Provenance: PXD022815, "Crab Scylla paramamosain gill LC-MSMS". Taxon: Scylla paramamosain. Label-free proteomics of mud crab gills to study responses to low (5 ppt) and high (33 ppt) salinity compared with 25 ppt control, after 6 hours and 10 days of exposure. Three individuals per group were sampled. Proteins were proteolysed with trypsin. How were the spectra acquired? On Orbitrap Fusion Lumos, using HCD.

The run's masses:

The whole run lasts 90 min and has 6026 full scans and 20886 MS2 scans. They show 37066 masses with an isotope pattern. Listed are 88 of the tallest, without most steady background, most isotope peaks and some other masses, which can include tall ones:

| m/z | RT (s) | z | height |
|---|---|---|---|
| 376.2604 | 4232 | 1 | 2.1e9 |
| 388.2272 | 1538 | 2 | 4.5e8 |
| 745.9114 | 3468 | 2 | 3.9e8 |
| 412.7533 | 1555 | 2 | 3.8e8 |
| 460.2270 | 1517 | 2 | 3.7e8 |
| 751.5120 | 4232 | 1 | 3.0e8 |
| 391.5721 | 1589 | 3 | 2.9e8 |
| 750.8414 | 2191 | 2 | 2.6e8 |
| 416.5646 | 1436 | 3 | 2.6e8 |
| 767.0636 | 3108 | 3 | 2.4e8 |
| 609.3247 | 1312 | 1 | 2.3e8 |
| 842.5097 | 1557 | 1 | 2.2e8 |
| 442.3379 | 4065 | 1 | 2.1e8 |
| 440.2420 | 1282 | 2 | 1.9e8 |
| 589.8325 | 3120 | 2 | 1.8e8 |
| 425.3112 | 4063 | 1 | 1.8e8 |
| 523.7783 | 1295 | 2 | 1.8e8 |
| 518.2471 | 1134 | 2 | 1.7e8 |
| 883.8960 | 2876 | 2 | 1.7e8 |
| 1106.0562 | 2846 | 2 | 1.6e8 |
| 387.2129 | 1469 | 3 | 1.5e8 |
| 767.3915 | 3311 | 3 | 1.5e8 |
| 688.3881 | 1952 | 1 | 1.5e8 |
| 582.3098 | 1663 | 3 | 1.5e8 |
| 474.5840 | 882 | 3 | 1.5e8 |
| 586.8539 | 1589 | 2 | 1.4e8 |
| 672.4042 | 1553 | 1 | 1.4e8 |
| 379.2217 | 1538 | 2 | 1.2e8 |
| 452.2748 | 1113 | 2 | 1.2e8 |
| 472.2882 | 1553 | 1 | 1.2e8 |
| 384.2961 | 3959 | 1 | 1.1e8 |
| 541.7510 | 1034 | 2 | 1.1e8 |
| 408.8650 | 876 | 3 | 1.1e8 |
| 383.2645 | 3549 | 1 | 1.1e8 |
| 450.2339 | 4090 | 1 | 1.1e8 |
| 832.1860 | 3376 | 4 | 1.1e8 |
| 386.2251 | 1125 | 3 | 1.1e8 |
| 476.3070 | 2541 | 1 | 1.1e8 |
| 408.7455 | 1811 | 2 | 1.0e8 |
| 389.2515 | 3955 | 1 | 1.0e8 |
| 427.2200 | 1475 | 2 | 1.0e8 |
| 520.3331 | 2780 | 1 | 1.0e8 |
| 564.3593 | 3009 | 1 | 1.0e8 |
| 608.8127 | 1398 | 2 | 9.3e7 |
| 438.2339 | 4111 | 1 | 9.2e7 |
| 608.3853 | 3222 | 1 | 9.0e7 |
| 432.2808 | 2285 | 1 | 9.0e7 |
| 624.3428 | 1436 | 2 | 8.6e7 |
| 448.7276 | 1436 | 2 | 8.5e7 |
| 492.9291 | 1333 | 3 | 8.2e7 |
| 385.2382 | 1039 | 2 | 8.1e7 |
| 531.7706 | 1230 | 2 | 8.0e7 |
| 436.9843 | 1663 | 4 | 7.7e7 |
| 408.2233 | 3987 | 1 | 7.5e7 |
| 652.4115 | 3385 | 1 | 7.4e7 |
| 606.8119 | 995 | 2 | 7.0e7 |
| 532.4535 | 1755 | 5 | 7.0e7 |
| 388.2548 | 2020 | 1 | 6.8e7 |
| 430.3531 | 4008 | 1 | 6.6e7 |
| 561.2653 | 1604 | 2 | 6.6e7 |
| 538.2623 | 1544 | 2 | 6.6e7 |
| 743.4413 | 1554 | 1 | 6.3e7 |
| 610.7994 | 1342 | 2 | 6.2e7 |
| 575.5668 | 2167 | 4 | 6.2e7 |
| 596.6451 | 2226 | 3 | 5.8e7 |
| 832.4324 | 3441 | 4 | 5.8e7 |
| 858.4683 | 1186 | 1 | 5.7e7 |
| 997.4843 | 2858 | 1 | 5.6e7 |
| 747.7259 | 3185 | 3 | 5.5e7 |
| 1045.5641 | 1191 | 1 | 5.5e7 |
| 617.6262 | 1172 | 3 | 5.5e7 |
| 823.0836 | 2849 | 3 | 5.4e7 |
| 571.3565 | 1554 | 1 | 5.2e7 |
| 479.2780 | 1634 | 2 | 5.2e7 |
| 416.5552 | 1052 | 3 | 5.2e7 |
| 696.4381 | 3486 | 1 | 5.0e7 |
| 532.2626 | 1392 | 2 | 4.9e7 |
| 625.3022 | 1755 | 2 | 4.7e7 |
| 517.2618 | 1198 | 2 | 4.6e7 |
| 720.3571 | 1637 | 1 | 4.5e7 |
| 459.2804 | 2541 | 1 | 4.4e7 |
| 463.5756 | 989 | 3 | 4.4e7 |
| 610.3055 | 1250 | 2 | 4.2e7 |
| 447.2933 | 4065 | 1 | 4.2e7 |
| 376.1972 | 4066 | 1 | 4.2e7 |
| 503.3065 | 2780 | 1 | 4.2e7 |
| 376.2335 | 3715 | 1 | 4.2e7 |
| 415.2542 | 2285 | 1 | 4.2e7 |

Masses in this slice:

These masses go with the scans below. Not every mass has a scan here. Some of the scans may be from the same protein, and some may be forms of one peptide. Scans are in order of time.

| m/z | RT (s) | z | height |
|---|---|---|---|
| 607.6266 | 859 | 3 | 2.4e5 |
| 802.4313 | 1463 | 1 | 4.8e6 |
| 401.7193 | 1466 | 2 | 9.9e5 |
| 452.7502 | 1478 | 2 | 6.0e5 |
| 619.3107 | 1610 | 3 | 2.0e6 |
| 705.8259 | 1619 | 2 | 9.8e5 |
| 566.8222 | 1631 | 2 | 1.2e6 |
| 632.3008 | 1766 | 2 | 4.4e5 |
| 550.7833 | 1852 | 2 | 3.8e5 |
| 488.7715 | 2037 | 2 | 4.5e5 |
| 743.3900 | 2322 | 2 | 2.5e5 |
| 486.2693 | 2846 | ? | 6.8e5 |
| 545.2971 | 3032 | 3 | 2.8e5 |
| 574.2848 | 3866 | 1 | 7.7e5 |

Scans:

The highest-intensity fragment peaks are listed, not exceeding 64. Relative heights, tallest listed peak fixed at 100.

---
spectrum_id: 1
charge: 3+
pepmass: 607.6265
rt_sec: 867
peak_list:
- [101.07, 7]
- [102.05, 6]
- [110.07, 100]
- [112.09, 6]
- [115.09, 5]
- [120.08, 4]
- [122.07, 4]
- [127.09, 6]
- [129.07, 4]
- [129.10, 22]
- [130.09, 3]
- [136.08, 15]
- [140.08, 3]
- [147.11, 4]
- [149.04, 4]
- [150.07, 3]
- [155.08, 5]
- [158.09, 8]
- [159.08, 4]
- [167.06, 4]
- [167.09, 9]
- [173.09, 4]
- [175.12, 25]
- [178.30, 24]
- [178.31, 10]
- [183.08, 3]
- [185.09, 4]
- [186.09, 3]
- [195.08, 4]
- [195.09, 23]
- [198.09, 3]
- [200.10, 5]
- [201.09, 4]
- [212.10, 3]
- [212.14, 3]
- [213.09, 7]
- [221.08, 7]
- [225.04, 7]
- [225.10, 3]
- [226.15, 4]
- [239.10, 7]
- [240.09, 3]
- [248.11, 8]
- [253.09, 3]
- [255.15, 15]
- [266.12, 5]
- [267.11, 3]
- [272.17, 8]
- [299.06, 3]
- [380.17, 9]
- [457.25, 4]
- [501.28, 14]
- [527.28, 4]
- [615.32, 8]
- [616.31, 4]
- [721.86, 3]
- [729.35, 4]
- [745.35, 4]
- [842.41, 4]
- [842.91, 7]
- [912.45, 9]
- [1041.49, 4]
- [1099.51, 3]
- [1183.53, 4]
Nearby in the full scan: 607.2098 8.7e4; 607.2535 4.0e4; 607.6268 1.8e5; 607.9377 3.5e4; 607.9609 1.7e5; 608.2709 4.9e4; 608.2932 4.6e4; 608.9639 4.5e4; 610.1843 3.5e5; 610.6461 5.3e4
Assignments:
101.07: Imm-Q
102.05: Imm-E
110.07: Imm-H
112.09: Imm-R-NH3
129.07: internal GA
158.09: y1-NH3
167.09: a2
175.12: y1
185.09: internal PD-CO
186.09: internal AN
195.09: b2
212.10: internal NP
213.09: internal PD
248.11: b3-H2O
255.15: y2-NH3
266.12: b3
272.17: y2
380.17: b4
501.28: y4
615.32: y10^2
616.31: y5
745.35: y6
842.41: y15^2
842.91: y15^2 iso1
1099.51: y9-NH3
Best hit: HGANPDLTNREDQTPR
Probability correct: 99%
From: Osteoclast-stimulating factor 1 (O3P69_006008, A0AAW0U6A5)

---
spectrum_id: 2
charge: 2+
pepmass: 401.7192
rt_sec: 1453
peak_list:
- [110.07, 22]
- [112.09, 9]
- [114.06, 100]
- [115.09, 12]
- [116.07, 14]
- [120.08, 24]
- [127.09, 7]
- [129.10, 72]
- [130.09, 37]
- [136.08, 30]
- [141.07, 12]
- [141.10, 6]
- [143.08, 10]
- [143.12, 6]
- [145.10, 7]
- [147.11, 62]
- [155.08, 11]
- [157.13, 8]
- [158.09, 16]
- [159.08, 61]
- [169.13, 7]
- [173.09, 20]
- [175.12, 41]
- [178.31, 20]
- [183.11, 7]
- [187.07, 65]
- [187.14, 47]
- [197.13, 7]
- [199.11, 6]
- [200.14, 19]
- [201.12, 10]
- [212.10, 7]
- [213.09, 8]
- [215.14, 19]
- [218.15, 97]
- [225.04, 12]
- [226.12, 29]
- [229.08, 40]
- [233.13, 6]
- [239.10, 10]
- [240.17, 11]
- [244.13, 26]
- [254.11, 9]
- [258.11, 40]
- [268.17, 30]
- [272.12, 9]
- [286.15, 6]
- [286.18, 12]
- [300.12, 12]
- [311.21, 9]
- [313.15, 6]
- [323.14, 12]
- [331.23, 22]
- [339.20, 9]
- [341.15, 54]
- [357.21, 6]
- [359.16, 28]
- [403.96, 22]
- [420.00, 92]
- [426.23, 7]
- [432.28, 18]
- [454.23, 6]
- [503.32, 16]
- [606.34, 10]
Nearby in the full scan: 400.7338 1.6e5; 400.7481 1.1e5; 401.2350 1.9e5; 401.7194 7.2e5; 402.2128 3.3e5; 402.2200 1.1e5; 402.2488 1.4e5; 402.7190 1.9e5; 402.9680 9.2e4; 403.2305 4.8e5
Assignments:
114.06: b1
129.10: y1-H2O
130.09: y1-NH3
147.11: y1
200.14: y2-H2O
201.12: y2-NH3
218.15: y2
226.12: internal AAT-H2O
229.08: b2
244.13: internal AAT
258.11: internal DAA
268.17: internal ATI-H2O
272.12: a3
286.18: internal ATI
300.12: b3
331.23: y3
357.21: internal AATI
359.16: internal DAAT
432.28: y4
503.32: y5
Best hit: (ac)-ADAATIAK
Probability correct: 99%
From: a variant or close relative of Arginine kinase Scy p 2.0101 (H6VGI3)

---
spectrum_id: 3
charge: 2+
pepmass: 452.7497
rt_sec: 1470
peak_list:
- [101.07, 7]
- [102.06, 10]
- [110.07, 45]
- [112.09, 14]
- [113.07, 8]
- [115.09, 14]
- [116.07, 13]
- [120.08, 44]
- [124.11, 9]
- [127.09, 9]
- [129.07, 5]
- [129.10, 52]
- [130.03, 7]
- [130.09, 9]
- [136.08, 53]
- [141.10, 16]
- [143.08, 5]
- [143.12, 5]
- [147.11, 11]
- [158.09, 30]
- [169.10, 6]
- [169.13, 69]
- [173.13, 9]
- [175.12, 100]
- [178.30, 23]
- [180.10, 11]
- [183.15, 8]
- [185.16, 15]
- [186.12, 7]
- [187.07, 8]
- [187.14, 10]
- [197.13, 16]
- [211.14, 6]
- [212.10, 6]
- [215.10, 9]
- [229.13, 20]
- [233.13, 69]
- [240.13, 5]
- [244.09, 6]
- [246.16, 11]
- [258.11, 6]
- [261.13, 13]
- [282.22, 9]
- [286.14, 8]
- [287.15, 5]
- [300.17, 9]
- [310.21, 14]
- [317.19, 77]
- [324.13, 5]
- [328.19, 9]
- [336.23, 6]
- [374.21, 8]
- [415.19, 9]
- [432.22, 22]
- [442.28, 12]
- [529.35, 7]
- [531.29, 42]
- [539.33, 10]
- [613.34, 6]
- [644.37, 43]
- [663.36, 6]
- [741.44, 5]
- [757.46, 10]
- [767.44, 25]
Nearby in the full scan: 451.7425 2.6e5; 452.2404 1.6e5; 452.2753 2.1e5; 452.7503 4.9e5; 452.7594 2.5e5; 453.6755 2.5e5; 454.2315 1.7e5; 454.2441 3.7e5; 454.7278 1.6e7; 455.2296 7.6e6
Assignments:
112.09: Imm-R-NH3
115.09: internal AA-CO
143.08: internal AA
158.09: y1-NH3
175.12: y1
187.07: internal DA
197.13: b2-CH4SO
215.10: internal VD
229.13: y2-NH3
233.13: a2
246.16: y2
258.11: internal DAA
261.13: b2
286.14: internal VDA
300.17: y3-NH3
310.21: b3-CH4SO
317.19: y3
328.19: internal IVD
374.21: b3
415.19: y4-NH3
432.22: y4
531.29: y5
644.37: y6
757.46: y7
Best hit: M(ox)LIVDAAR
Probability correct: 99%
From: Osteoclast-stimulating factor 1 (O3P69_006008, A0AAW0U6A5)

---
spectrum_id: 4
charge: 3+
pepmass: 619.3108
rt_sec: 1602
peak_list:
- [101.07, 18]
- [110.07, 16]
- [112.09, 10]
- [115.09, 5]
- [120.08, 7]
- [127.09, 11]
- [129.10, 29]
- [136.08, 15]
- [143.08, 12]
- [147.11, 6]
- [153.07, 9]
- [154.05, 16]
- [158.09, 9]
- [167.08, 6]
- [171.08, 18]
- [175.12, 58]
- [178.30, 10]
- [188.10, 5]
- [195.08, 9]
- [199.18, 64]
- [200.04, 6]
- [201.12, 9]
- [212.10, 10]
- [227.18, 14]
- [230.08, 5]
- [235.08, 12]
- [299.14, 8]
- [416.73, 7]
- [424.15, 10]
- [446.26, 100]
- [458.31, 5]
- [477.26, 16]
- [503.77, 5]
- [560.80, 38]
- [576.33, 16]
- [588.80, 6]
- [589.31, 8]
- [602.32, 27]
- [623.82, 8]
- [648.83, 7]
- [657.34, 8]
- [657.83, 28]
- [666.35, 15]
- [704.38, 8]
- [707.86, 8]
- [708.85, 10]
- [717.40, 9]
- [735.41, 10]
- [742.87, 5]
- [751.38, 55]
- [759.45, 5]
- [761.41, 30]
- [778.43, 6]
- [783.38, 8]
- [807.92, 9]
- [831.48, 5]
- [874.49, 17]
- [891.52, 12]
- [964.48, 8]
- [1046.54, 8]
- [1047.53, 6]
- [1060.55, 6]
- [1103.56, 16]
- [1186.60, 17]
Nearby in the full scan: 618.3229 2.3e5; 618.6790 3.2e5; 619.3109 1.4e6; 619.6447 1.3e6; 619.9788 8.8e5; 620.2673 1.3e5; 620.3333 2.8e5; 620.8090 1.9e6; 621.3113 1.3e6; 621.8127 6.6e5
Assignments:
101.07: Imm-Q
112.09: Imm-R-NH3
136.08: Imm-Y
158.09: y1-NH3
175.12: y1
199.18: a2
201.12: internal IS
227.18: b2
230.08: internal GGD
235.08: internal SM(ox)
446.26: y7^2
477.26: y3-NH3
503.77: y8^2
560.80: y10^2
576.33: y4-NH3
589.31: b5
704.38: y5-NH3
761.41: y6-NH3
778.43: y6
874.49: y7-NH3
891.52: y7
1046.54: y9-NH3
1103.56: y10-NH3
Best hit: IISM(ox)QM(ox)GGDLGQVYRR
Probability correct: 90%
From: Arginine kinase Scy p 2.0101 (H6VGI3)

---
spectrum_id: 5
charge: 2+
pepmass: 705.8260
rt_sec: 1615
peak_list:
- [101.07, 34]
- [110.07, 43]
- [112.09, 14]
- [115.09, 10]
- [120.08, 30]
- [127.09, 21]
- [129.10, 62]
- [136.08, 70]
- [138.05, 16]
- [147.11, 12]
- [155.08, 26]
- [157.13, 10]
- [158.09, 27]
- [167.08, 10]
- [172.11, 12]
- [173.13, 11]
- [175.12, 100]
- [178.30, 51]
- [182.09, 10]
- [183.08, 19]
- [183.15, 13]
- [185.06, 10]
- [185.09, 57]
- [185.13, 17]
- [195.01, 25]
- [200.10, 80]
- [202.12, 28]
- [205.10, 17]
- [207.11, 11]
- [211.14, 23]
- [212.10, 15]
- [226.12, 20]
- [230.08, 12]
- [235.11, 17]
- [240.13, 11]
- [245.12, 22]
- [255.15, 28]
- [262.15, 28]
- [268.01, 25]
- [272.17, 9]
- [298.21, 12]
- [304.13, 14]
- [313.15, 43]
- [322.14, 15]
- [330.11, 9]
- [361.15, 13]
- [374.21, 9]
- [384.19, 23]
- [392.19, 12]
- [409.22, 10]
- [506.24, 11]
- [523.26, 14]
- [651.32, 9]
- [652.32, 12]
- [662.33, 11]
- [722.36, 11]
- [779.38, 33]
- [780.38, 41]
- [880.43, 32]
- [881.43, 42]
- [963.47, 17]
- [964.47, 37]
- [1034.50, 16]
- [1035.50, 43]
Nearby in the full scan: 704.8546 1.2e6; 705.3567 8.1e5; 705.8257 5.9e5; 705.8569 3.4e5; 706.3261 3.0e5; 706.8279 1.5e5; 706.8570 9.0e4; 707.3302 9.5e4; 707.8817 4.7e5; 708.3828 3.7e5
Assignments:
101.07: Imm-Q
112.09: Imm-R-NH3
120.08: Imm-F
158.09: y1-NH3
167.08: b2-H2O
175.12: y1
185.09: b2
245.12: y2-NH3
262.15: y2
313.15: b3
384.19: b4
392.19: y3-NH3
409.22: y3
506.24: y4-NH3
523.26: y4
651.32: y5
722.36: y6
779.38: y7
880.43: y8
963.47: y9-CH4SO
1034.50: y10-CH4SO
Best hit: (ac)-AAQAM(ox)TGAQNFSR
Probability correct: 99%
From: Oxaloacetate tautomerase FAHD1, mitochondrial (O3P69_014703, A0AAW0U285)

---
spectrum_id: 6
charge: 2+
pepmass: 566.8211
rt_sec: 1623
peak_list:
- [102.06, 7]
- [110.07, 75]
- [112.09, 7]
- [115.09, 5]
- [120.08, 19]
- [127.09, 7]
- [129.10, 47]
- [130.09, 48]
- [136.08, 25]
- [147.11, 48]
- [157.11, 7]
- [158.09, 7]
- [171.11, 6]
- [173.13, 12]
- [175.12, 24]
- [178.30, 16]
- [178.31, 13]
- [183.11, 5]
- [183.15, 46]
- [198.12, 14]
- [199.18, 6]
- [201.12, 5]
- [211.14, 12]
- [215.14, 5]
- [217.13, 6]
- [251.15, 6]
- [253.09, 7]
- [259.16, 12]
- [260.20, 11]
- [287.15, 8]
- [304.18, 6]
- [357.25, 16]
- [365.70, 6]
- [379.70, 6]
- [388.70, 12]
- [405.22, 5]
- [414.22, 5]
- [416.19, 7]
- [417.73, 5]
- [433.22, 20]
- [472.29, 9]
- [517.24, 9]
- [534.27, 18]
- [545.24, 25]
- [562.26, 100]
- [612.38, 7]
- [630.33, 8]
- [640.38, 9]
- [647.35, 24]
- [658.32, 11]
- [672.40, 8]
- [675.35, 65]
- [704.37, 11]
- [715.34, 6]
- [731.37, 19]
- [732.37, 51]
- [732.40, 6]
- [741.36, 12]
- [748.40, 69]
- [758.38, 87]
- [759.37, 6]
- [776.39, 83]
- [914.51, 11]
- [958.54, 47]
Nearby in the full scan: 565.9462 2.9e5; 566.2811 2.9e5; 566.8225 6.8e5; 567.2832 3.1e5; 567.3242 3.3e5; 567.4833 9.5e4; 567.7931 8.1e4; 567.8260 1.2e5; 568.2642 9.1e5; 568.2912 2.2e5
Assignments:
102.06: Imm-E
112.09: Imm-R-NH3
120.08: Imm-F
129.10: y1-H2O
130.09: y1-NH3
147.11: y1
183.15: internal PI-CO
211.14: internal PI
215.14: internal LT
260.20: y2
287.15: b2-NH3
304.18: b2
357.25: y3
379.70: b6-H2O^2
388.70: b6^2
405.22: a3
416.19: b3-NH3
433.22: b3
534.27: a4
545.24: b4-NH3
562.26: b4
647.35: a5
658.32: b5-NH3
675.35: b5
748.40: a6
758.38: b6-H2O
759.37: b6-NH3
776.39: b6
Best hit: RFEELTPIK
Probability correct: 99%
From: Glutathione S-transferase (O3P69_015241, A0AAW0T3I6)

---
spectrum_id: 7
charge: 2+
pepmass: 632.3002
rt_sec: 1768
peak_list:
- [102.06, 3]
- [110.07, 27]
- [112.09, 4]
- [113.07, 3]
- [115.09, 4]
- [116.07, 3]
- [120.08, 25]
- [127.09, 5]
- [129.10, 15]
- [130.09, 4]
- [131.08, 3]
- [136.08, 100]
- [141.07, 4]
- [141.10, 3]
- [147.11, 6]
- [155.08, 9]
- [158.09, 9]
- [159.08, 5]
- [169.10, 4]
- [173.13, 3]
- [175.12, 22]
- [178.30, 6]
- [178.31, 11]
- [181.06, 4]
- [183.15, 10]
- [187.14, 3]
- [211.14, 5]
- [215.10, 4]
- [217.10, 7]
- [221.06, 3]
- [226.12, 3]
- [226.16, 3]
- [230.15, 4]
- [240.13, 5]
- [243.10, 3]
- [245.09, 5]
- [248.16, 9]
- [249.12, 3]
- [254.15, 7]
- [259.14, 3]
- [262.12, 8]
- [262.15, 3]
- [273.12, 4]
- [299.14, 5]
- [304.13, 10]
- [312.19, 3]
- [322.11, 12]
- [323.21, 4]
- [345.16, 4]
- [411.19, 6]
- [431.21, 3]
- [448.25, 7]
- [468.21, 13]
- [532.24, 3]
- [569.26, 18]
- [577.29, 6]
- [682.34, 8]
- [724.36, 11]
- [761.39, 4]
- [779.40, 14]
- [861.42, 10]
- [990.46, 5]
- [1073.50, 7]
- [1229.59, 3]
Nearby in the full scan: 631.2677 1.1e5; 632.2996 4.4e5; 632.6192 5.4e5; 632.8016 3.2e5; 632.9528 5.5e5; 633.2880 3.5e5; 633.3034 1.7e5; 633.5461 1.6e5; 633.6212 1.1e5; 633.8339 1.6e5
Assignments:
129.10: y1-H2O
130.09: y1-NH3
131.08: a2
136.08: Imm-Y
141.07: b2-H2O
147.11: y1
159.08: b2
230.15: y2-H2O
248.16: y2
304.13: b3-H2O
312.19: internal PLT
322.11: internal TGM(diox)
411.19: y3
468.21: y4
532.24: internal PLTGM(diox)
569.26: y5
682.34: y6
761.39: y7-H2O
779.40: y7
Best hit: GTYYPLTGM(diox)TK
Probability correct: 90%
From: Arginine kinase Scy p 2.0101 (H6VGI3)

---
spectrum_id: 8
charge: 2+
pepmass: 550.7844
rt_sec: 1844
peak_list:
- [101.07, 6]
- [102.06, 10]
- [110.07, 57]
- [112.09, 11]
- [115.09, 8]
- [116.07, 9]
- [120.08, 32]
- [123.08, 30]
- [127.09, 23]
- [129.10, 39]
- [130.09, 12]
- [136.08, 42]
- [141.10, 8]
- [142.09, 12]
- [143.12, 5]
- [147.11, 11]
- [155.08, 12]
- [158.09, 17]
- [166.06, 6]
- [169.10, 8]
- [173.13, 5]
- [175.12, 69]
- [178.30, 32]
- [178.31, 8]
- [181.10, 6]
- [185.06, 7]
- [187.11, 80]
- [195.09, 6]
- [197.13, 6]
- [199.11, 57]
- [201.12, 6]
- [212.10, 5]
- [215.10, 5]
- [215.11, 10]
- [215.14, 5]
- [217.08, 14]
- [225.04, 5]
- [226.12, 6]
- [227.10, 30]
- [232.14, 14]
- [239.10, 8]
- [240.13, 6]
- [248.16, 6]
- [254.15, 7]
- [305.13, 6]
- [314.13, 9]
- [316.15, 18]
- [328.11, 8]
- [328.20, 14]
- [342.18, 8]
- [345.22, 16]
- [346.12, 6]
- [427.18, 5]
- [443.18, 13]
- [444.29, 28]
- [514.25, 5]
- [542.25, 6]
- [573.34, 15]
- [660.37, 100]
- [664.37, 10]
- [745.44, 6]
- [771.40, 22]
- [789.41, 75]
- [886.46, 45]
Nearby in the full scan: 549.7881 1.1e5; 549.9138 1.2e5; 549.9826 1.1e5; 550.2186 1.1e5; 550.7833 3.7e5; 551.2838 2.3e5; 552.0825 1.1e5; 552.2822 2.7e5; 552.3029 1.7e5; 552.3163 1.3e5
Assignments:
102.06: Imm-E
112.09: Imm-R-NH3
158.09: y1-NH3
175.12: y1
187.11: a2
197.13: internal VP
199.11: internal PE-CO
215.10: b2
215.11: y2-NH3
217.08: internal ES
227.10: internal PE
232.14: y2
314.13: internal PES
316.15: internal SEV
328.11: internal ESE-H2O
328.20: y3-NH3
345.22: y3
346.12: internal ESE
443.18: internal PESE
444.29: y4
542.25: internal PESEV
573.34: y5
660.37: y6
771.40: y7-H2O
789.41: y7
886.46: y8
Best hit: DVPESEVLGR
Probability correct: 99%
From: Oxaloacetate tautomerase FAHD1, mitochondrial (O3P69_014703, A0AAW0U285)

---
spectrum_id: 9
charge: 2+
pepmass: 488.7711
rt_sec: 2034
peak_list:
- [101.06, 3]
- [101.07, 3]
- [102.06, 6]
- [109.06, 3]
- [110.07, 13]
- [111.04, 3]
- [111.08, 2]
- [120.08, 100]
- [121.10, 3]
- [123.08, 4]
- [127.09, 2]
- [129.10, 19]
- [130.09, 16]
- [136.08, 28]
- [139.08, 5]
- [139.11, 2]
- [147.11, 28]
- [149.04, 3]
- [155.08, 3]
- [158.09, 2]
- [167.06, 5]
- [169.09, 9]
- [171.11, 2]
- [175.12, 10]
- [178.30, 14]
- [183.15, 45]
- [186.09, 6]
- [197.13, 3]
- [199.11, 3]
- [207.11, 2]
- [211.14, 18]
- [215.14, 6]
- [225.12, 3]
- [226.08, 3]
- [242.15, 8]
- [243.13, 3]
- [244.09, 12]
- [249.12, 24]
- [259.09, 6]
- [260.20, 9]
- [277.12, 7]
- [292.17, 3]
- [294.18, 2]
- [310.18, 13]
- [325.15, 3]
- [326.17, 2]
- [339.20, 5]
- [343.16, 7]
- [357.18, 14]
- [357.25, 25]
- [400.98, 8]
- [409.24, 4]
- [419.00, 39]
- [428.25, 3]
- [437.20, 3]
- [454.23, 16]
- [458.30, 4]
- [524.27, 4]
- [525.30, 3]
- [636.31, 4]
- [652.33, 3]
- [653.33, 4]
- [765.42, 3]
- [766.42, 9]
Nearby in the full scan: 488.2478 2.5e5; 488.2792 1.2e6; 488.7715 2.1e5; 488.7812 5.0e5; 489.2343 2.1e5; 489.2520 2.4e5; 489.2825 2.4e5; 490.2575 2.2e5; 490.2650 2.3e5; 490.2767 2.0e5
Against scan 6, the neutral mass is about 156.10 Da lighter. Recurring here: that scan's y1, y2 and y3. Shifted by that mass: scan 6's b3 to 277.12 (b2 here).
Assignments:
102.06: Imm-E
120.08: Imm-F
129.10: y1-H2O
130.09: y1-NH3
147.11: y1
249.12: a2
260.20: y2
277.12: b2
357.25: y3
458.30: y4
Best hit: FEELTPIK
Probability correct: 98%
From: Glutathione S-transferase (O3P69_015241, A0AAW0T3I6)

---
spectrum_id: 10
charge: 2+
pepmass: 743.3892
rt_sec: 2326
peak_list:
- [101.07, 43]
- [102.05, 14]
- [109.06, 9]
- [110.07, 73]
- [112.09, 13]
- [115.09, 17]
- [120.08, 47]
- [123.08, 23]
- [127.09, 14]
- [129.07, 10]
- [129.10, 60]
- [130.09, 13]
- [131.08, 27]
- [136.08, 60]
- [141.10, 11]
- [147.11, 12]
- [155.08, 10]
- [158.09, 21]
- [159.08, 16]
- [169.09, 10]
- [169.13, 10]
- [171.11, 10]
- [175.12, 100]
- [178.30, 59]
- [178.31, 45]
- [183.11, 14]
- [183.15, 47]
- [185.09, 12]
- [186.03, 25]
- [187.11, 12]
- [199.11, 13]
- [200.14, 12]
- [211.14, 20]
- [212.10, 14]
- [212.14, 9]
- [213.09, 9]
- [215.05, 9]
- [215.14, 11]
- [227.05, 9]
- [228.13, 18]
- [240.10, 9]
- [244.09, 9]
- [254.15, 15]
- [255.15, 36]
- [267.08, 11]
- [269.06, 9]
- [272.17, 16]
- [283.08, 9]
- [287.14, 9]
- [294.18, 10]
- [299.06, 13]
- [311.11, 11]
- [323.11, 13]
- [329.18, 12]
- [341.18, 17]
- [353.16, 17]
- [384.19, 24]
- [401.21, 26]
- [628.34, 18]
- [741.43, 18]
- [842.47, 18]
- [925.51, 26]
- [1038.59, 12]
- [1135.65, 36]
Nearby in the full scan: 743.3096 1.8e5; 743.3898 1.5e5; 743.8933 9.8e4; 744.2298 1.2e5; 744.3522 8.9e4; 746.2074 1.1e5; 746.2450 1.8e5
Assignments:
101.07: Imm-Q
102.05: Imm-E
112.09: Imm-R-NH3
131.08: a2
158.09: y1-NH3
159.08: b2
175.12: y1
287.14: b3
329.18: internal TIN
384.19: b4
401.21: y3
628.34: y5
741.43: y6
842.47: y7
925.51: y8-CH4SO
1038.59: y9-CH4SO
1135.65: y10-CH4SO
Best hit: SAQPIM(ox)TINLPER
Probability correct: 99%
From: mRNA export factor (O3P69_004055, A0AAW0UIK4)

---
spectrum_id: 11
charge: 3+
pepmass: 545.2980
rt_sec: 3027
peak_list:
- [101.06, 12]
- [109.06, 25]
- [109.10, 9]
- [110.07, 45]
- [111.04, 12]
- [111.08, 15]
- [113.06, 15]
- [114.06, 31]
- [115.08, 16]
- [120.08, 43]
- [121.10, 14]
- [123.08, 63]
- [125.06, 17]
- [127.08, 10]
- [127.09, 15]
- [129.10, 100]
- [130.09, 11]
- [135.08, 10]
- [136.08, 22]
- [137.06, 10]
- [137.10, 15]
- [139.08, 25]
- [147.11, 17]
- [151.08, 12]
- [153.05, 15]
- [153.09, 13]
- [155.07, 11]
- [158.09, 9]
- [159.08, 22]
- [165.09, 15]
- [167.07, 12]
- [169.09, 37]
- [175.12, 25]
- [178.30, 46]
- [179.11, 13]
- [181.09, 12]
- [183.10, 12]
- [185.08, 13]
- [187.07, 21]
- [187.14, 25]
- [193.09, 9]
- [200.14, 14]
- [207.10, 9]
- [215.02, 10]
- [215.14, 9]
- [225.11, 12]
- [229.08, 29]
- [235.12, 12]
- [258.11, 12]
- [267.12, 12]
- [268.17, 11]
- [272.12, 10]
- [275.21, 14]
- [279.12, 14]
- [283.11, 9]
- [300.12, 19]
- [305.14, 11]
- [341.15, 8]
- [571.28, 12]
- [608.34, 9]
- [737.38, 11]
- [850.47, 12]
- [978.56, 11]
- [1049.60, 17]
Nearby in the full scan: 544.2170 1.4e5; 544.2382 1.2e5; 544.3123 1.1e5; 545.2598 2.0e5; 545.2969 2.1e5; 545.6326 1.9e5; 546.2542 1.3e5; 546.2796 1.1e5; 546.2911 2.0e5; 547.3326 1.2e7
Against scan 2, the neutral mass is about 831.45 Da heavier. Recurring here: scan 2's b1, b2, b3 and y1. Moved by the same mass: scan 2's y2 to 1049.60 (y9 here).
Assignments:
114.06: b1
120.08: Imm-F
129.10: y1-H2O
130.09: y1-NH3
147.11: y1
229.08: b2
258.11: internal DAA
272.12: a3
275.21: y2
300.12: b3
608.34: y5
737.38: y6
850.47: y7
978.56: y8
1049.60: y9
Best hit: (ac)-ADAATIAKLEEGFKK
Probability correct: 99%
From: a variant or close relative of Arginine kinase Scy p 2.0101 (H6VGI3)

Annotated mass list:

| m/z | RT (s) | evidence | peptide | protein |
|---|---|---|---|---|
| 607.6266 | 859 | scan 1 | HGANPDLTNREDQTPR | Osteoclast-stimulating factor 1 (A0AAW0U6A5) |
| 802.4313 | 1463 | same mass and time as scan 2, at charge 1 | (ac)-ADAATIAK | a variant or close relative of Arginine kinase Scy p 2.0101 (H6VGI3) |
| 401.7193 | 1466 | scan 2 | (ac)-ADAATIAK | a variant or close relative of Arginine kinase Scy p 2.0101 (H6VGI3) |
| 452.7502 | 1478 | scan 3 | M(ox)LIVDAAR | Osteoclast-stimulating factor 1 (A0AAW0U6A5) |
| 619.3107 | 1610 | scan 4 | IISM(ox)QM(ox)GGDLGQVYRR | Arginine kinase Scy p 2.0101 (H6VGI3) |
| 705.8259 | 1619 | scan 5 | (ac)-AAQAM(ox)TGAQNFSR | Oxaloacetate tautomerase FAHD1, mitochondrial (A0AAW0U285) |
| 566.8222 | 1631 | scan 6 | RFEELTPIK | Glutathione S-transferase (A0AAW0T3I6) |
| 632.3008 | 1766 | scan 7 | GTYYPLTGM(diox)TK | Arginine kinase Scy p 2.0101 (H6VGI3) |
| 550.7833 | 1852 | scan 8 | DVPESEVLGR | Oxaloacetate tautomerase FAHD1, mitochondrial (A0AAW0U285) |
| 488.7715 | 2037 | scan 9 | FEELTPIK | Glutathione S-transferase (A0AAW0T3I6) |
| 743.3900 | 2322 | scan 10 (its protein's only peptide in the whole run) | SAQPIM(ox)TINLPER | mRNA export factor (A0AAW0UIK4) (rests on one peptide) |
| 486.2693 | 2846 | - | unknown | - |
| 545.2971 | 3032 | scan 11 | (ac)-ADAATIAKLEEGFKK | a variant or close relative of Arginine kinase Scy p 2.0101 (H6VGI3) |
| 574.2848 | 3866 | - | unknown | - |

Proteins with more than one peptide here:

- Scans 1 and 3: 2 peptides of Osteoclast-stimulating factor 1 (O3P69_006008, A0AAW0U6A5). These scans cover residues 78-85 and 165-180 of its 215 residues.
- Scans 2, 4, 7 and 11: 4 peptides of Arginine kinase Scy p 2.0101 (H6VGI3) or of its close relatives.
- Scans 5 and 8: 2 peptides of Oxaloacetate tautomerase FAHD1, mitochondrial (O3P69_014703, A0AAW0U285). These scans cover residues 2-14 and 87-96 of its 226 residues.
- Scans 6 and 9: 2 peptides of Glutathione S-transferase (O3P69_015241, A0AAW0T3I6). These scans cover residues 186-194 of its 217 residues.